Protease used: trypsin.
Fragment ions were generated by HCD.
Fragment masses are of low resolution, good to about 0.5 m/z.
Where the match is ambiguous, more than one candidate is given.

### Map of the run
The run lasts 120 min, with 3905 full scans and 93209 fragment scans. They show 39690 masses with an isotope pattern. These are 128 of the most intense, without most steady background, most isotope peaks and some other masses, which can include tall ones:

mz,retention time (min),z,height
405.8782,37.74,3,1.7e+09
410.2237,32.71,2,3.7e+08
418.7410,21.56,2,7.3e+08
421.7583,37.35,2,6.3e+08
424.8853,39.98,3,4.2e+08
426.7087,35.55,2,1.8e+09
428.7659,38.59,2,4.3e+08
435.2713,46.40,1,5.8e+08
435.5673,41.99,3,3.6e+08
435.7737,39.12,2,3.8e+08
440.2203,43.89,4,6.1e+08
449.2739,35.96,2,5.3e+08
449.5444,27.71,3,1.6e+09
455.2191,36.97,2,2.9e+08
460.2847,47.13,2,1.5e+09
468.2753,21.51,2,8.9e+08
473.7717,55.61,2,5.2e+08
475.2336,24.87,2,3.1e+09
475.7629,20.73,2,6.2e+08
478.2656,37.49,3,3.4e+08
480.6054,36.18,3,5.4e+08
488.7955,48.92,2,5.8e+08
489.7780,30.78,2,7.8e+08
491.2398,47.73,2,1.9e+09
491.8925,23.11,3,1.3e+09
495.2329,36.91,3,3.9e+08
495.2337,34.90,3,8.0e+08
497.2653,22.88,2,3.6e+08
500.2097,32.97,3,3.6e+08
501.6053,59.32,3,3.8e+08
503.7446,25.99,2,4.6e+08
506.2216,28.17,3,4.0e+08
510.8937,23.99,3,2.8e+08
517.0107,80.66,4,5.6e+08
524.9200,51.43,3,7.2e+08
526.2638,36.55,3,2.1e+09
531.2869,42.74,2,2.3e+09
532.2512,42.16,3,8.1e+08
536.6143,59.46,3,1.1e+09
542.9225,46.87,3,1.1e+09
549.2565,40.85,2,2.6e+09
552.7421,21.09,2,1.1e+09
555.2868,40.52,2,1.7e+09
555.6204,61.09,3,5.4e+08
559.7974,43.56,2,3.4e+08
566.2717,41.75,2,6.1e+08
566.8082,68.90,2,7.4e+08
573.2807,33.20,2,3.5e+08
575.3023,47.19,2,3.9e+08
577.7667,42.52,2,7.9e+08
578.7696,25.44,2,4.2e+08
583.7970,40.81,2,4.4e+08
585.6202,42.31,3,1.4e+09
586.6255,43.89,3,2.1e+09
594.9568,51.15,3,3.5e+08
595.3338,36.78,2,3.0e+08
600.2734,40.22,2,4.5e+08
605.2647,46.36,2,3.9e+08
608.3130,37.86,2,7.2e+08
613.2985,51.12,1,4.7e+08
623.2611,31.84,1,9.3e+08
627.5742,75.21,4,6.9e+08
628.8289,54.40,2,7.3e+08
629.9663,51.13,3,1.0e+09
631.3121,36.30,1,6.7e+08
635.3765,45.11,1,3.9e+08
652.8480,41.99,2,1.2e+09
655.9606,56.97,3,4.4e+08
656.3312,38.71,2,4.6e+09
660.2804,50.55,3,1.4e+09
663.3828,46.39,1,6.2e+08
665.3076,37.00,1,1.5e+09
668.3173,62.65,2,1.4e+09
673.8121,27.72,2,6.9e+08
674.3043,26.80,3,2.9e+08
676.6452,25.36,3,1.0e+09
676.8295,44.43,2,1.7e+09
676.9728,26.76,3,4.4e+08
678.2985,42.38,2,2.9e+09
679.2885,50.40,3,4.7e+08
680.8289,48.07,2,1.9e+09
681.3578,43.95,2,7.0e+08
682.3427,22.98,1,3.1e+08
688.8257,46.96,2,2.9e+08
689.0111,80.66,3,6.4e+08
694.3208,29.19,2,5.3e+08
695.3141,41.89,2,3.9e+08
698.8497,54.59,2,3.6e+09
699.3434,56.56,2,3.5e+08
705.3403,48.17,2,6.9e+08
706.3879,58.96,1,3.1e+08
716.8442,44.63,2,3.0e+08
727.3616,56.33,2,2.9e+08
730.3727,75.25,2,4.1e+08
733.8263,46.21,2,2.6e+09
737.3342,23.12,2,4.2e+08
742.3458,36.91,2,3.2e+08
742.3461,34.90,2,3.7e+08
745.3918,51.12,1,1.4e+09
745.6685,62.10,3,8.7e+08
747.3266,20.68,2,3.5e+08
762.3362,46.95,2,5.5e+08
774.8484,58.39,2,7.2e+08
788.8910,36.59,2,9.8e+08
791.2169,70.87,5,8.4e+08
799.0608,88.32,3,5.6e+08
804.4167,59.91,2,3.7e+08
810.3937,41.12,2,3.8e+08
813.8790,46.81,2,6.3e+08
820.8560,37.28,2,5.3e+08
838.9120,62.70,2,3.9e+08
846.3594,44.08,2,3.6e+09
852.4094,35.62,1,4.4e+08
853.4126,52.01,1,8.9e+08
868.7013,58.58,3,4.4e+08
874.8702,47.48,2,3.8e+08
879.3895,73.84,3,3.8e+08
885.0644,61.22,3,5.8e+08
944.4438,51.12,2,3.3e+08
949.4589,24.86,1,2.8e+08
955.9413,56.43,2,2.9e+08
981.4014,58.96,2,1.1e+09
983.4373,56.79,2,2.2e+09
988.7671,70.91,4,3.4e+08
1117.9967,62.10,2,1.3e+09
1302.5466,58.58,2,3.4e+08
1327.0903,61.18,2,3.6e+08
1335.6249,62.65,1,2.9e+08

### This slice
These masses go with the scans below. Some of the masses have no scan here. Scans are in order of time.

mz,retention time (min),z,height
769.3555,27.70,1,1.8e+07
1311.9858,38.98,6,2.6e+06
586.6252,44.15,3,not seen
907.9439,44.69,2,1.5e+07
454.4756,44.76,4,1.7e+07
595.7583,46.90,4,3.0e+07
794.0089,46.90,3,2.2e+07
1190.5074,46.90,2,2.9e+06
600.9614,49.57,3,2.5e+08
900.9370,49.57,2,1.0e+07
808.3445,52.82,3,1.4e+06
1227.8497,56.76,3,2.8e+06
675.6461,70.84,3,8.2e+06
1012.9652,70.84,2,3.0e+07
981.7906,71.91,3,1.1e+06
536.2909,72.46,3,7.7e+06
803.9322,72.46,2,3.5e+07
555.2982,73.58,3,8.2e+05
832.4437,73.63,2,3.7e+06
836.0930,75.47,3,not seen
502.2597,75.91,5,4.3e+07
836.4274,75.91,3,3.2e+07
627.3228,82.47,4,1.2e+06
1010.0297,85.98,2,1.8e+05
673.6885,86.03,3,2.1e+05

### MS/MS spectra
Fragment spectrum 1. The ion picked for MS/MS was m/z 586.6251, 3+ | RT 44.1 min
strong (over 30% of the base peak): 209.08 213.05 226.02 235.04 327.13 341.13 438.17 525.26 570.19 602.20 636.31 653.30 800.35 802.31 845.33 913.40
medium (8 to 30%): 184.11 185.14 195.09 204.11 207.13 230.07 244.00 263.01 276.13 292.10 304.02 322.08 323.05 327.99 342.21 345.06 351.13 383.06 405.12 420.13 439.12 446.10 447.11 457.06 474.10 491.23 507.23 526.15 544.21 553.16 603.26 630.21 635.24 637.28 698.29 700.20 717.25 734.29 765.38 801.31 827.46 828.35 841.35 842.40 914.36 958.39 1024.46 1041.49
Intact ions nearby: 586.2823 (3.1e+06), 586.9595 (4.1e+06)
Interpreted peaks:
800.35: y7+
438.17: y4+
913.40: y8+
341.13: y3+ or b3+
636.31: y6-NH3+
525.26: y5+
226.02: b2-H2O+
327.13: y6++
570.19: b5+
653.30: y6+
845.33: b7+
204.11: y2+
635.24: y6-H2O+
553.16: b5-NH3+ or b9++
801.31: y7+ isotope
544.21: b9-H2O++
323.05: b3-H2O+ or y3-H2O+
717.25: b6+
1024.46: y9-NH3+
507.23: y5-H2O+
914.36: y8+ isotope
637.28: y6-NH3+ isotope
526.15: y5+ isotope
1041.49: y9+
244.00: b2+
958.39: b8+
Peptide call: DKPDNFQLFQSPHGK
Confidence: near certain, 99%

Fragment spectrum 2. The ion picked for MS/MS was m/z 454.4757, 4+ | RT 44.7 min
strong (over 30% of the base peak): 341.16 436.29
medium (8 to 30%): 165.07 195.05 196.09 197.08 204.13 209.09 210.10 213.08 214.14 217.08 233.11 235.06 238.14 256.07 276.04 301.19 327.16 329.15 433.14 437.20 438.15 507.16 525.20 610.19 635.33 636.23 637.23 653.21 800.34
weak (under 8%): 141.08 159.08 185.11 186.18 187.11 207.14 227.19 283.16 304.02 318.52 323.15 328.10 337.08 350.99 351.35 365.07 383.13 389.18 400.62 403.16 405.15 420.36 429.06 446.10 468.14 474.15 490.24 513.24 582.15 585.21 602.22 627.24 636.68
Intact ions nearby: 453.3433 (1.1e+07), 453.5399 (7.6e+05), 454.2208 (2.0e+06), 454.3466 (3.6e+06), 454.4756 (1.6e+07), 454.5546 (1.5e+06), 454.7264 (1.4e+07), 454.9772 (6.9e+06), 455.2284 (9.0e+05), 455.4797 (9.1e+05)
Compared with scan 1, the neutral mass is about 57.02 Da heavier. Shared peaks include that scan's y2+, y4+, y5+, y6+, y6++ and y7+. Shifted by that mass: that scan's b2+ to 301.19, b5+ to 627.24.
Interpreted peaks:
341.16: y3+
438.15: y4+
327.16: y6++
525.20: y5+
636.23: y6-NH3+
204.13: y2+
800.34: y7+
653.21: y6+
301.19: b2+
507.16: y5-H2O+
610.19: b5-NH3+
627.24: b5+
323.15: y3-H2O+
400.62: y7++
513.24: b4+
283.16: b2-H2O+
Peptide call: [Carbamidomethyl]-DKPDNFQLFQSPHGK
Confidence: toss-up, 50%
Other candidates: D[Carbamidomethyl]KPDNFQLFQSPHGK, long shot, 10%; DK[Carbamidomethyl]PDNFQLFQSPHGK, long shot, 5%

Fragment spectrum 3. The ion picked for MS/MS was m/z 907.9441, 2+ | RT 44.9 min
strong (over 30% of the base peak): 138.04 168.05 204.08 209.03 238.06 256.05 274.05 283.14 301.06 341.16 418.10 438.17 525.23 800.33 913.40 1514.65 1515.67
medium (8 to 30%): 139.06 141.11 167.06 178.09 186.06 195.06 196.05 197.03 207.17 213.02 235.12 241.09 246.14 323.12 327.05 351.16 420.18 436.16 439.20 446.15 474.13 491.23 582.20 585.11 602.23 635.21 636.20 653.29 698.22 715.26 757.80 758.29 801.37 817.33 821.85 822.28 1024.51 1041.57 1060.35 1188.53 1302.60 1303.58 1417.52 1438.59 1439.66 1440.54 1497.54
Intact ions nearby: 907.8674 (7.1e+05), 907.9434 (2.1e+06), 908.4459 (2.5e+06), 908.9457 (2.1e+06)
Relative to scan 1, this peptide measures about 57.02 Da heavier. The peaks in common include scan 1's y2+, y4+, y5+, y6+, y7+, y8+ and y9+. Shifted by that mass: scan 1's b2+ to 301.06.
Interpreted peaks:
1514.65: y13+
1515.67: y13+ isotope
438.17: y4+
204.08: y2+
800.33: y7+
913.40: y8+
341.16: y3+
525.23: y5+
283.14: b2-H2O+
301.06: b2+
420.18: y4-H2O+
1188.53: y10+
186.06: y2-H2O+
1041.57: y9+
636.20: y6-NH3+
801.37: y7+ isotope
1302.60: y11+
635.21: y6-H2O+
1417.52: y12+
653.29: y6+
1024.51: y9-NH3+
757.80: y13++
323.12: y3-H2O+
439.20: y4+ isotope
1303.58: y11+ isotope
821.85: y14++
Peptide call: [Carbamidomethyl]-DKPDNFQLFQSPHGK
Confidence: likely, 65%
Other candidates: D[Carbamidomethyl]KPDNFQLFQSPHGK, long shot, 20%

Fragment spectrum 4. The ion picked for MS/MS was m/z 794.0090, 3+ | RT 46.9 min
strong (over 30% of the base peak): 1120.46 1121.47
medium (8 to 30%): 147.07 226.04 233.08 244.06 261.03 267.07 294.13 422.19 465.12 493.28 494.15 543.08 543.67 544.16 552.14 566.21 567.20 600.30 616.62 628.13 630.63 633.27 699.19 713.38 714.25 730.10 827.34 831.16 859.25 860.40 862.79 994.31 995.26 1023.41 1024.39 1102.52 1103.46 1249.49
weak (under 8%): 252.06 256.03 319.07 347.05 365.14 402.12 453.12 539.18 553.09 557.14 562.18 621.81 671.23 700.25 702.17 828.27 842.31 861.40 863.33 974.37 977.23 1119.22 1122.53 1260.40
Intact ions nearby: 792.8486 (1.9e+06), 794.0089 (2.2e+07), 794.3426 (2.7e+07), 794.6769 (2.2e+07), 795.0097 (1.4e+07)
Interpreted peaks:
1120.46: y10+
1121.47: y10+ isotope
860.40: y8+
713.38: y7+
294.13: y2+
493.28: y5+
422.19: y4+
994.31: b9+
566.21: b10++
630.63: b11++
147.07: y1+
633.27: b6+
1023.41: y9+
544.16: b5-H2O+
862.79: b15++
995.26: b9+ isotope
1249.49: y11+
714.25: y7+ isotope
256.03: b3-H2O+
977.23: b9-NH3+
365.14: y3+
1260.40: b11+
557.14: b10-H2O++
562.18: b5+
861.40: y8+ isotope
621.81: b11-H2O++
402.12: b4+
842.31: y8-H2O+
Peptide call: GTDKC[Carbamidomethyl]AC[Carbamidomethyl]SNHEPYFGYAGAFK
Confidence: near certain, 99%

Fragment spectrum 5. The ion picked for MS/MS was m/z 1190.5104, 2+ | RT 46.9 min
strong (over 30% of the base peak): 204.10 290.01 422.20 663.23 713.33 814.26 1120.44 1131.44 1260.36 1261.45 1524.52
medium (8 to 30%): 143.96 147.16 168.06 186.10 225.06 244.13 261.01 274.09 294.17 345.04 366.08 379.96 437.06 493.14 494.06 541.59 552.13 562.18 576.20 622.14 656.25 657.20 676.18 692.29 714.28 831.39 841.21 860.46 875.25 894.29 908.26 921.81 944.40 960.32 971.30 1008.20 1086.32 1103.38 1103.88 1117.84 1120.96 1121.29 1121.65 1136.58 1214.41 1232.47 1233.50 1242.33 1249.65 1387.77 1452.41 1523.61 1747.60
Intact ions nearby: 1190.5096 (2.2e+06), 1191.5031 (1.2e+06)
Same neutral mass as scan 4, at another charge and at about the same time. The peaks in common include that scan's y1+, y2+, y4+, y5+, y7+, y8+, y10+ and y11+.
Interpreted peaks:
1120.44: y10+
422.20: y4+
713.33: y7+
1260.36: b11+
1131.44: b10+
1261.45: b11+ isotope
274.09: b3+
860.46: y8+
714.28: y7+ isotope
294.17: y2+
562.18: b5+
944.40: b16++
1232.47: a11+ or y11-NH3+
656.25: y6+
493.14: y5+
1249.65: y11+
147.16: y1+
1747.60: y15+
Peptide call: GTDKC[Carbamidomethyl]AC[Carbamidomethyl]SNHEPYFGYAGAFK
Confidence: near certain, 99%

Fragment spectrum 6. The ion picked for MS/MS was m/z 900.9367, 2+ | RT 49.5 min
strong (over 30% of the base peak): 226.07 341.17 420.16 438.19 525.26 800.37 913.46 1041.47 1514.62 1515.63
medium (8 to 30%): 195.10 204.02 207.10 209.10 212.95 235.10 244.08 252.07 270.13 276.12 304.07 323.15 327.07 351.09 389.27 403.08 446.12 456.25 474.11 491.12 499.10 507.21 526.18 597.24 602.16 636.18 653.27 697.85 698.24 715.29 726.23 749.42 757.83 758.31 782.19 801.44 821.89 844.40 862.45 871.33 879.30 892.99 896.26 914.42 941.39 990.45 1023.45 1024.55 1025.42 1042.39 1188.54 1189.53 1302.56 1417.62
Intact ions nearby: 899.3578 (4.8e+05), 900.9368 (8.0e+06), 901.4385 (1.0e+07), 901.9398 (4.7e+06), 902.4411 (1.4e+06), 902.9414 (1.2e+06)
Against scan 1, this peptide measures about 43.01 Da heavier. Recurring here: scan 1's y2+, y4+, y5+, y6+, y7+, y8+ and y9+.
Interpreted peaks:
800.37: y7+
438.19: y4+
341.17: y3+
525.26: y5+
913.46: y8+
1515.63: y13+ isotope
1514.62: y13+
1041.47: y9+
420.16: y4-H2O+
1188.54: y10+
914.42: y8+ isotope
757.83: y13++
1042.39: y9+ isotope
821.89: y14++
653.27: y6+
1302.56: y11+
204.02: y2+
1417.62: y12+
801.44: y7+ isotope
499.10: b4+
1189.53: y10+ isotope
871.33: b7-NH3+
507.21: y5-H2O+
270.13: b2-NH3+
526.18: y5+ isotope
323.15: y3-H2O+
1023.45: y9-H2O+
Peptide call: [Carbamyl]-DKPDNFQLFQSPHGK
Confidence: very likely, 85%

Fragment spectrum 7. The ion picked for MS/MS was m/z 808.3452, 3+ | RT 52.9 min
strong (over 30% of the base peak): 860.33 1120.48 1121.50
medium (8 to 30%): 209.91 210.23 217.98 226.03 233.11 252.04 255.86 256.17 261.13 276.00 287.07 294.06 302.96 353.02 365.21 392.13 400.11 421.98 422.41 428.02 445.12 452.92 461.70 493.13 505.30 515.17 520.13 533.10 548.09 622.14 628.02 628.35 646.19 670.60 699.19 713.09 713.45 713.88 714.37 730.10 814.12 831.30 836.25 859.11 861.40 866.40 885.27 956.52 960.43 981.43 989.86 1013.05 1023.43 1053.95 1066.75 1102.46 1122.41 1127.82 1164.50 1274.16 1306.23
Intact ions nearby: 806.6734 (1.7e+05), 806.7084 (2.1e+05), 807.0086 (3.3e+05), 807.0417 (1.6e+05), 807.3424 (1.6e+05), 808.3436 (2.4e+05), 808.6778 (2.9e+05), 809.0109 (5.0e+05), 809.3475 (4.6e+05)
Against scan 5, this peptide measures about 43.01 Da heavier. Recurring here: that scan's y2+, y4+, y5+, y7+, y8+ and y10+.
Interpreted peaks:
1120.48: y10+
860.33: y8+
1121.50: y10+ isotope
294.06: y2+
713.45: y7+
989.86: y17++
493.13: y5+
1023.43: y9+
421.98: y4+
445.12: b4+
365.21: y3+
1053.95: y18++
836.25: b7+
428.02: b4-NH3+
276.00: y2-H2O+
Peptide call: [Carbamyl]-GTDKC[Carbamidomethyl]AC[Carbamidomethyl]SNHEPYFGYAGAFK
Confidence: very likely, 85%

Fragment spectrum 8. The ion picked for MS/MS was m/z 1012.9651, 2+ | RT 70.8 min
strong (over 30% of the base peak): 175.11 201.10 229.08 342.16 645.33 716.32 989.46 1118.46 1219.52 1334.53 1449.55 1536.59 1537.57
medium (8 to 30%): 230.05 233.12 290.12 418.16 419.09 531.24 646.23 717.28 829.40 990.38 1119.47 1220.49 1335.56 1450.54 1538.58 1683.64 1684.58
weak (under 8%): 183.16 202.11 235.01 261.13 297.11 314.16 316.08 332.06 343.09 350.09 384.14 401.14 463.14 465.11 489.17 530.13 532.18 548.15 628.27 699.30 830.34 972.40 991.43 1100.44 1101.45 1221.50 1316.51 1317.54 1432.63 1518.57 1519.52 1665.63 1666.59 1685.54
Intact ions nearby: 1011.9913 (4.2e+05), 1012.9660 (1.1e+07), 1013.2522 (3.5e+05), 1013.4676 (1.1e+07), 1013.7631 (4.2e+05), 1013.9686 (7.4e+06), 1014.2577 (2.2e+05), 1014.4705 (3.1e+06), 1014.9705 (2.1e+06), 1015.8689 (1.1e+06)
Interpreted peaks:
229.08: b2+
1536.59: y13+
201.10: a2+
716.32: y6+
989.46: y8+
1219.52: y10+
342.16: b3+
645.33: y5+
1118.46: y9+
175.11: y1+
1334.53: y11+
1449.55: y12+
1537.57: y13+ isotope
1683.64: y14+
418.16: y3+
990.38: y8+ isotope
829.40: y7+
531.24: y4+
1220.49: y10+ isotope
717.28: y6+ isotope
1684.58: y14+ isotope
1119.47: y9+ isotope
1450.54: y12+ isotope
1335.56: y11+ isotope
290.12: y2+
646.23: y5+ isotope
830.34: y7+ isotope
1519.52: y13-NH3+
401.14: y3-NH3+
628.27: y5-NH3+
532.18: y4+ isotope
1518.57: y13-H2O+
489.17: b4+
1316.51: y11-H2O+
699.30: y6-NH3+
548.15: a5+
1665.63: y14-H2O+
1100.44: y9-H2O+
972.40: y8-NH3+
1432.63: y12-NH3+
314.16: a3+
Peptide call: DLLFSDDTEC[Carbamidomethyl]LANLQDR
Confidence: near certain, 99%

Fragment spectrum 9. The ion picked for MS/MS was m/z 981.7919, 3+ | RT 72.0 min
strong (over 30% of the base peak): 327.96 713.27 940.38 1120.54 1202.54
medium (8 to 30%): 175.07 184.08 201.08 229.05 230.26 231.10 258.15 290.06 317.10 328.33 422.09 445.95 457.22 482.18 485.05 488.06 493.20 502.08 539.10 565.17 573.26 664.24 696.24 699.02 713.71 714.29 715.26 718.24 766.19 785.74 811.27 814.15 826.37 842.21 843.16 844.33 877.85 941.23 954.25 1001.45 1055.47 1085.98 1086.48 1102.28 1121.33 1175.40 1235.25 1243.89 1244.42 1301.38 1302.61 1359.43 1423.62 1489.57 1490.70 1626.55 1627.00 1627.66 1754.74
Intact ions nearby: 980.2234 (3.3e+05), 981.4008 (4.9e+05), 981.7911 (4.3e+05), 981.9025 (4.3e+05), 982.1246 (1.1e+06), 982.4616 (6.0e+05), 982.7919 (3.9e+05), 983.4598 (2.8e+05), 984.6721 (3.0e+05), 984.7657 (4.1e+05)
Interpreted peaks:
713.27: y6+
327.96: b3+
1202.54: y10+
940.38: y8+
1489.57: y13+
1490.70: y13+ isotope
1243.89: y23++
290.06: y2+
826.37: y7+
502.08: y4+
941.23: y8+ isotope
1626.55: y14+
1086.48: y19++
175.07: y1+
1301.38: y11+
844.33: a9+
229.05: a2+ or b4++
1001.45: y17++
1055.47: y9+
696.24: y6-NH3+
1235.25: y23-H2O++
485.05: y4-NH3+
877.85: y15++
814.15: y14++
457.22: b4+
1754.74: y15+
573.26: a6+
Peptide call: C[Pyro-carbamidomethyl]LAEGSGDVAFVKHSTVFDNLPNPDDR
Confidence: likely, 70%

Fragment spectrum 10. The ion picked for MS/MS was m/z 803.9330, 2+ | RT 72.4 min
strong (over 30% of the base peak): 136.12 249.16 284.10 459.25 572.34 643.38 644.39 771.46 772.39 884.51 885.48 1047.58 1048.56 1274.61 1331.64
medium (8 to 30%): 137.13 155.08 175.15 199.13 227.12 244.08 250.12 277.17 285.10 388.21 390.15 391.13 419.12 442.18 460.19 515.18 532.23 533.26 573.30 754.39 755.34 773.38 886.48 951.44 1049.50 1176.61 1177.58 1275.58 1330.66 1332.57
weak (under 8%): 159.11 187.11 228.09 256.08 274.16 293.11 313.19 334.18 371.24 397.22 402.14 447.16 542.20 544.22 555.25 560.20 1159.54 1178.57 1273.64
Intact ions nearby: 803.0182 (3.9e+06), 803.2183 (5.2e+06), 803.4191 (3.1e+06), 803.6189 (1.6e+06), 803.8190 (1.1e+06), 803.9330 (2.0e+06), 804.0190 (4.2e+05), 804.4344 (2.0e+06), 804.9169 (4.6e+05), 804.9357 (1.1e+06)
Interpreted peaks:
771.46: y7+
884.51: y8+
643.38: y6+
249.16: a2+
459.25: y4+
1047.58: y9+
572.34: y5+
1330.66: y12+
754.39: y7-NH3+
175.15: y1+
460.19: y4+ isotope
277.17: b2+
388.21: y3+
1176.61: y10+
532.23: a5+
442.18: y4-NH3+
755.34: y7-NH3+ isotope
371.24: y3-NH3+
560.20: b5+
1273.64: y11+
1159.54: y10-NH3+
555.25: y5-NH3+
542.20: b5-H2O+
274.16: y2+
256.08: y2-H2O+
334.18: b3+
Peptide call: YLGPEYLQAIANVR
Confidence: near certain, 99%

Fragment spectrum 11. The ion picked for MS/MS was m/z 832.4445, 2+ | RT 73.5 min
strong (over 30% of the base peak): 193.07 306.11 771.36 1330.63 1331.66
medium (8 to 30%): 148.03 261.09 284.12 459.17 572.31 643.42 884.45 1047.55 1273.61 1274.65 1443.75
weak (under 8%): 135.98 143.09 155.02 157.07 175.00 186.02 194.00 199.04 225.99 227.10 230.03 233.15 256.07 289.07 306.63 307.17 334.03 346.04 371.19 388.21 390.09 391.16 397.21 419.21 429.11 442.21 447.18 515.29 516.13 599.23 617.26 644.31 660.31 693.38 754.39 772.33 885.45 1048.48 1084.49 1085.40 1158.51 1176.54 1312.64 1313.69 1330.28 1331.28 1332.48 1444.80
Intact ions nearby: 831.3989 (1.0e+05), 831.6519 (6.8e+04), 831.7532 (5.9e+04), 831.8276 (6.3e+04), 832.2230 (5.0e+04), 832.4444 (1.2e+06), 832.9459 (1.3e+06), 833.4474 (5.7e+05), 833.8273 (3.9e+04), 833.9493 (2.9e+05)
Relative to scan 10, the neutral mass is about 57.02 Da heavier. Shared peaks include that scan's y5+, y6+, y7+, y8+, y9+, y10+, y11+ and y12+. Moved by the same mass: that scan's b2+ to 334.03, b3+ to 391.16, b5+ to 617.26.
Interpreted peaks:
1330.63: y12+
193.07: a1+
306.11: a2+
771.36: y7+
1273.61: y11+
884.45: y8+
1047.55: y9+
643.42: y6+
1274.65: y11+ isotope
572.31: y5+
459.17: y4+
1443.75: y13+
1048.48: y9+ isotope
334.03: b2+
772.33: y7+ isotope
135.98: immonium Y
1176.54: y10+
644.31: y6+ isotope
885.45: y8+ isotope
391.16: b3+
388.21: y3+
1312.64: y12-H2O+
175.00: y1+
1158.51: y10-H2O+
371.19: y3-NH3+
617.26: b5+
754.39: y7-NH3+
1444.80: y13+ isotope
442.21: y4-NH3+
157.07: y1-H2O+
256.07: y2-H2O+
599.23: b5-H2O+
Peptide call: [Carbamidomethyl]-YLGPEYLQAIANVR
Confidence: likely, 80%

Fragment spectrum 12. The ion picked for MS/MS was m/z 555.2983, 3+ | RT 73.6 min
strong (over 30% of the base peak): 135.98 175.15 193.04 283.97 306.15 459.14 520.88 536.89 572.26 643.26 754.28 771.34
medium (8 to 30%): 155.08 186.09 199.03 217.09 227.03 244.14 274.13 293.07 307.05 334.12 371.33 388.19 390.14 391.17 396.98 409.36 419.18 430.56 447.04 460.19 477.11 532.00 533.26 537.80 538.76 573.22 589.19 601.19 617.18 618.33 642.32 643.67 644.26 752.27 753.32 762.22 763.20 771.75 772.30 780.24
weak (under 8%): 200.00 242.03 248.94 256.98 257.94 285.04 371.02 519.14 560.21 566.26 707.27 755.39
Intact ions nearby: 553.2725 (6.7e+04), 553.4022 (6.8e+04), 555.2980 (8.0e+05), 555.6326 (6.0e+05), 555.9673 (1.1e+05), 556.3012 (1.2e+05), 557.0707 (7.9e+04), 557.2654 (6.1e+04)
Compared with scan 10, the neutral mass is about 57.02 Da heavier. Recurring here: that scan's y1+, y2+, y3+, y4+, y5+, y6+ and y7+. Shifted by that mass: scan 10's b2+ to 334.12, b3+ to 391.17, b5+ to 617.18.
Interpreted peaks:
459.14: y4+
643.26: y6+
572.26: y5+
771.34: y7+
306.15: a2+
135.98: immonium Y
193.04: a1+
175.15: y1+
391.17: b3+
617.18: b5+
388.19: y3+
573.22: y5+ isotope
780.24: b6+
460.19: y4+ isotope
334.12: b2+
589.19: y10++ or a5+
618.33: b5+ isotope
274.13: y2+
762.22: b6-H2O+
371.02: y3-NH3+
256.98: y2-NH3+
Peptide call: [Carbamidomethyl]-YLGPEYLQAIANVR
Confidence: likely, 70%

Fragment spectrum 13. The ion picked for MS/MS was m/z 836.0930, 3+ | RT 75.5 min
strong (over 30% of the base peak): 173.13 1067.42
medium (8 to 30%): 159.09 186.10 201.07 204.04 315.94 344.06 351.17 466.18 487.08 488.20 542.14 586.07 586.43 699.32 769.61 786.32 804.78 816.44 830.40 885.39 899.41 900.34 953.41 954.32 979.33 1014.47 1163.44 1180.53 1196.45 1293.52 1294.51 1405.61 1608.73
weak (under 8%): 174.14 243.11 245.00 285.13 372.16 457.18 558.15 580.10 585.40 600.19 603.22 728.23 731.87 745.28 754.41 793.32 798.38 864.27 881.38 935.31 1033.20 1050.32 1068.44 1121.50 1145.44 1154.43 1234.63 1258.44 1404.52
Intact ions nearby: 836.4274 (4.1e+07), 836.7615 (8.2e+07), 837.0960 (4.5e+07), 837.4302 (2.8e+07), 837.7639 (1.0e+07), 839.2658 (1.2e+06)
Interpreted peaks:
1067.42: y9+
816.44: b8+
204.04: y2+
1180.53: b21++
1293.52: b12-NH3+
186.10: y2-H2O+
979.33: y8-NH3+
1294.51: b12-NH3+ isotope
586.07: b6+
830.40: p-H2O+++
1196.45: y10+
542.14: b10++
344.06: b7++
1068.44: y9+ isotope
1033.20: y18++
754.41: y6+
Peptide call: LARTSGTEEHEVEAEIFFQKGK
Confidence: very likely, 90%

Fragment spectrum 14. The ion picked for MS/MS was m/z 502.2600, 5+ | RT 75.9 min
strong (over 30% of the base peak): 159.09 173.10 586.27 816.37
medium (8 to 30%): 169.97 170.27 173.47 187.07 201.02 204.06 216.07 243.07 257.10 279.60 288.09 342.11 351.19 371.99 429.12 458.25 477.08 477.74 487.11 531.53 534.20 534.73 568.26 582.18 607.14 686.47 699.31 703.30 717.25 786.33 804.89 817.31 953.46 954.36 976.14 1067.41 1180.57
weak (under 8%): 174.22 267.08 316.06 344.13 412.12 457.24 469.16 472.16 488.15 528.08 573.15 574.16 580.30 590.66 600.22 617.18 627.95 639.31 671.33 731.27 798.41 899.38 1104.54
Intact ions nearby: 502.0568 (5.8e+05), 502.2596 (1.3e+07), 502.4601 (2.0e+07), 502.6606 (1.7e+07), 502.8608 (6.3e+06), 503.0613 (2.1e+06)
Interpreted peaks:
173.10: a2+
159.09: immonium W
816.37: y7+
351.19: y3+
534.20: y9++ or b10-H2O++
204.06: y2+
786.33: b8+
187.07: y2-NH3+
817.31: y7+ isotope
477.08: y8++
1067.41: y9+
953.46: y8+
804.89: y13++
201.02: b2+
1180.57: y10+
600.22: y5-NH3+
590.66: y10++
344.13: b7++
899.38: b9+
798.41: y7-H2O+
617.18: y5+
Peptide call: TVGGKEDVIWELLNHAQEHFGK
Confidence: very likely, 90%

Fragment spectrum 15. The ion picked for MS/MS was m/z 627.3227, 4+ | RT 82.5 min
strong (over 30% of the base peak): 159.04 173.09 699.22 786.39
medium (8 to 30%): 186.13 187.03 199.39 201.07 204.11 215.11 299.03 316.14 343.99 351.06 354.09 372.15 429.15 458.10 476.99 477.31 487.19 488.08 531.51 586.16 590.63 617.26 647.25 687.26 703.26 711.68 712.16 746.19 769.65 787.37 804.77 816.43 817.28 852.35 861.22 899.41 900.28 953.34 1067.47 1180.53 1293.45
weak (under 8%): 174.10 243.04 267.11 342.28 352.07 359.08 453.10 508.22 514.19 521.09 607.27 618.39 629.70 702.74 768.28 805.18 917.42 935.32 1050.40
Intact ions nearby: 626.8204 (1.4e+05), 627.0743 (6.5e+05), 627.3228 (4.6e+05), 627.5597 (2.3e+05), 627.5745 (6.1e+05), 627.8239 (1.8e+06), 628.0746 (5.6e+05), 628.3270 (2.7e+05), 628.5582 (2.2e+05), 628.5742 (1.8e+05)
Interpreted peaks:
1067.47: y10+
804.77: y15++
215.11: a2+ or b4++
343.99: y6++ or b6++
429.15: b4+
372.15: y7++
243.04: b2+
768.28: b7-NH3+
1050.40: y10-NH3+
342.28: b3+
453.10: y4-NH3+
Peptide call: ELVSEQVLEPVSERAPGSEPEPK
Confidence: very likely, 95%

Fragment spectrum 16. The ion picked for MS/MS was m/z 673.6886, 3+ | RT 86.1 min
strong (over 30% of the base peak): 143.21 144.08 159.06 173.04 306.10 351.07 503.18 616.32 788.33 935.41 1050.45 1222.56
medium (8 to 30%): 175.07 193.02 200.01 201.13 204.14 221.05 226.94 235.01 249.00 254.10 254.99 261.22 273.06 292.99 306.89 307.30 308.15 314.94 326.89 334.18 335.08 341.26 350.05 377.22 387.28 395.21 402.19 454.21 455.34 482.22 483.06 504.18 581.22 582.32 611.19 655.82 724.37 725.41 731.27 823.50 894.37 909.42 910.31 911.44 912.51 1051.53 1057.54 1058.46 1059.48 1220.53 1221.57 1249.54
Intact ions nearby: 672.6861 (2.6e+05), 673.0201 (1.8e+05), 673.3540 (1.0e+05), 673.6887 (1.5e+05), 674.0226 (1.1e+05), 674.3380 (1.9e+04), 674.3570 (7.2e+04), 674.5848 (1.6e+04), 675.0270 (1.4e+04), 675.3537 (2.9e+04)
Interpreted peaks:
788.33: y7+
1050.45: y9+
503.18: y4+
935.41: y8+
159.06: b2+
616.32: y5+
273.06: b3+
731.27: y6+
1051.53: y9+ isotope
175.07: y1+
482.22: b5-NH3+
254.99: b3-H2O+
504.18: y4+ isotope
402.19: y3+
1249.54: y11+
Peptide call: GTNLLLSAAQDFGDITVQR
Confidence: near certain, 99%

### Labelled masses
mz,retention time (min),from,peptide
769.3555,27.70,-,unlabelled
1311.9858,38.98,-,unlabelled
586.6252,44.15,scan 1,DKPDNFQLFQSPHGK
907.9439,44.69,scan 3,[Carbamidomethyl]-DKPDNFQLFQSPHGK (site uncertain)
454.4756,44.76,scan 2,[Carbamidomethyl]-DKPDNFQLFQSPHGK (uncertain)
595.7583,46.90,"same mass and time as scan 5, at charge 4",GTDKC[Carbamidomethyl]AC[Carbamidomethyl]SNHEPYFGYAGAFK
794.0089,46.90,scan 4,GTDKC[Carbamidomethyl]AC[Carbamidomethyl]SNHEPYFGYAGAFK
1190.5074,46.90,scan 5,GTDKC[Carbamidomethyl]AC[Carbamidomethyl]SNHEPYFGYAGAFK
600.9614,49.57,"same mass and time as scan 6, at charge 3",[Carbamyl]-DKPDNFQLFQSPHGK
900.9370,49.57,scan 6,[Carbamyl]-DKPDNFQLFQSPHGK
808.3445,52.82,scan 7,[Carbamyl]-GTDKC[Carbamidomethyl]AC[Carbamidomethyl]SNHEPYFGYAGAFK
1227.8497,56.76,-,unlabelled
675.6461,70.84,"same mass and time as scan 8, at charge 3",DLLFSDDTEC[Carbamidomethyl]LANLQDR
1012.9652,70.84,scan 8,DLLFSDDTEC[Carbamidomethyl]LANLQDR
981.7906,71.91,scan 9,C[Pyro-carbamidomethyl]LAEGSGDVAFVKHSTVFDNLPNPDDR (uncertain)
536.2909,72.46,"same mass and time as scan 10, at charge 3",YLGPEYLQAIANVR
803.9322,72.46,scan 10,YLGPEYLQAIANVR
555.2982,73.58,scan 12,[Carbamidomethyl]-YLGPEYLQAIANVR (uncertain)
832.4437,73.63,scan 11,[Carbamidomethyl]-YLGPEYLQAIANVR (uncertain)
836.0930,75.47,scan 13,LARTSGTEEHEVEAEIFFQKGK
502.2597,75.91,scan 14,TVGGKEDVIWELLNHAQEHFGK
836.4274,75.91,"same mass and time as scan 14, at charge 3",TVGGKEDVIWELLNHAQEHFGK
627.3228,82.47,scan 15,ELVSEQVLEPVSERAPGSEPEPK
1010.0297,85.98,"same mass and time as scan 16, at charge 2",GTNLLLSAAQDFGDITVQR
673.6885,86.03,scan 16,GTNLLLSAAQDFGDITVQR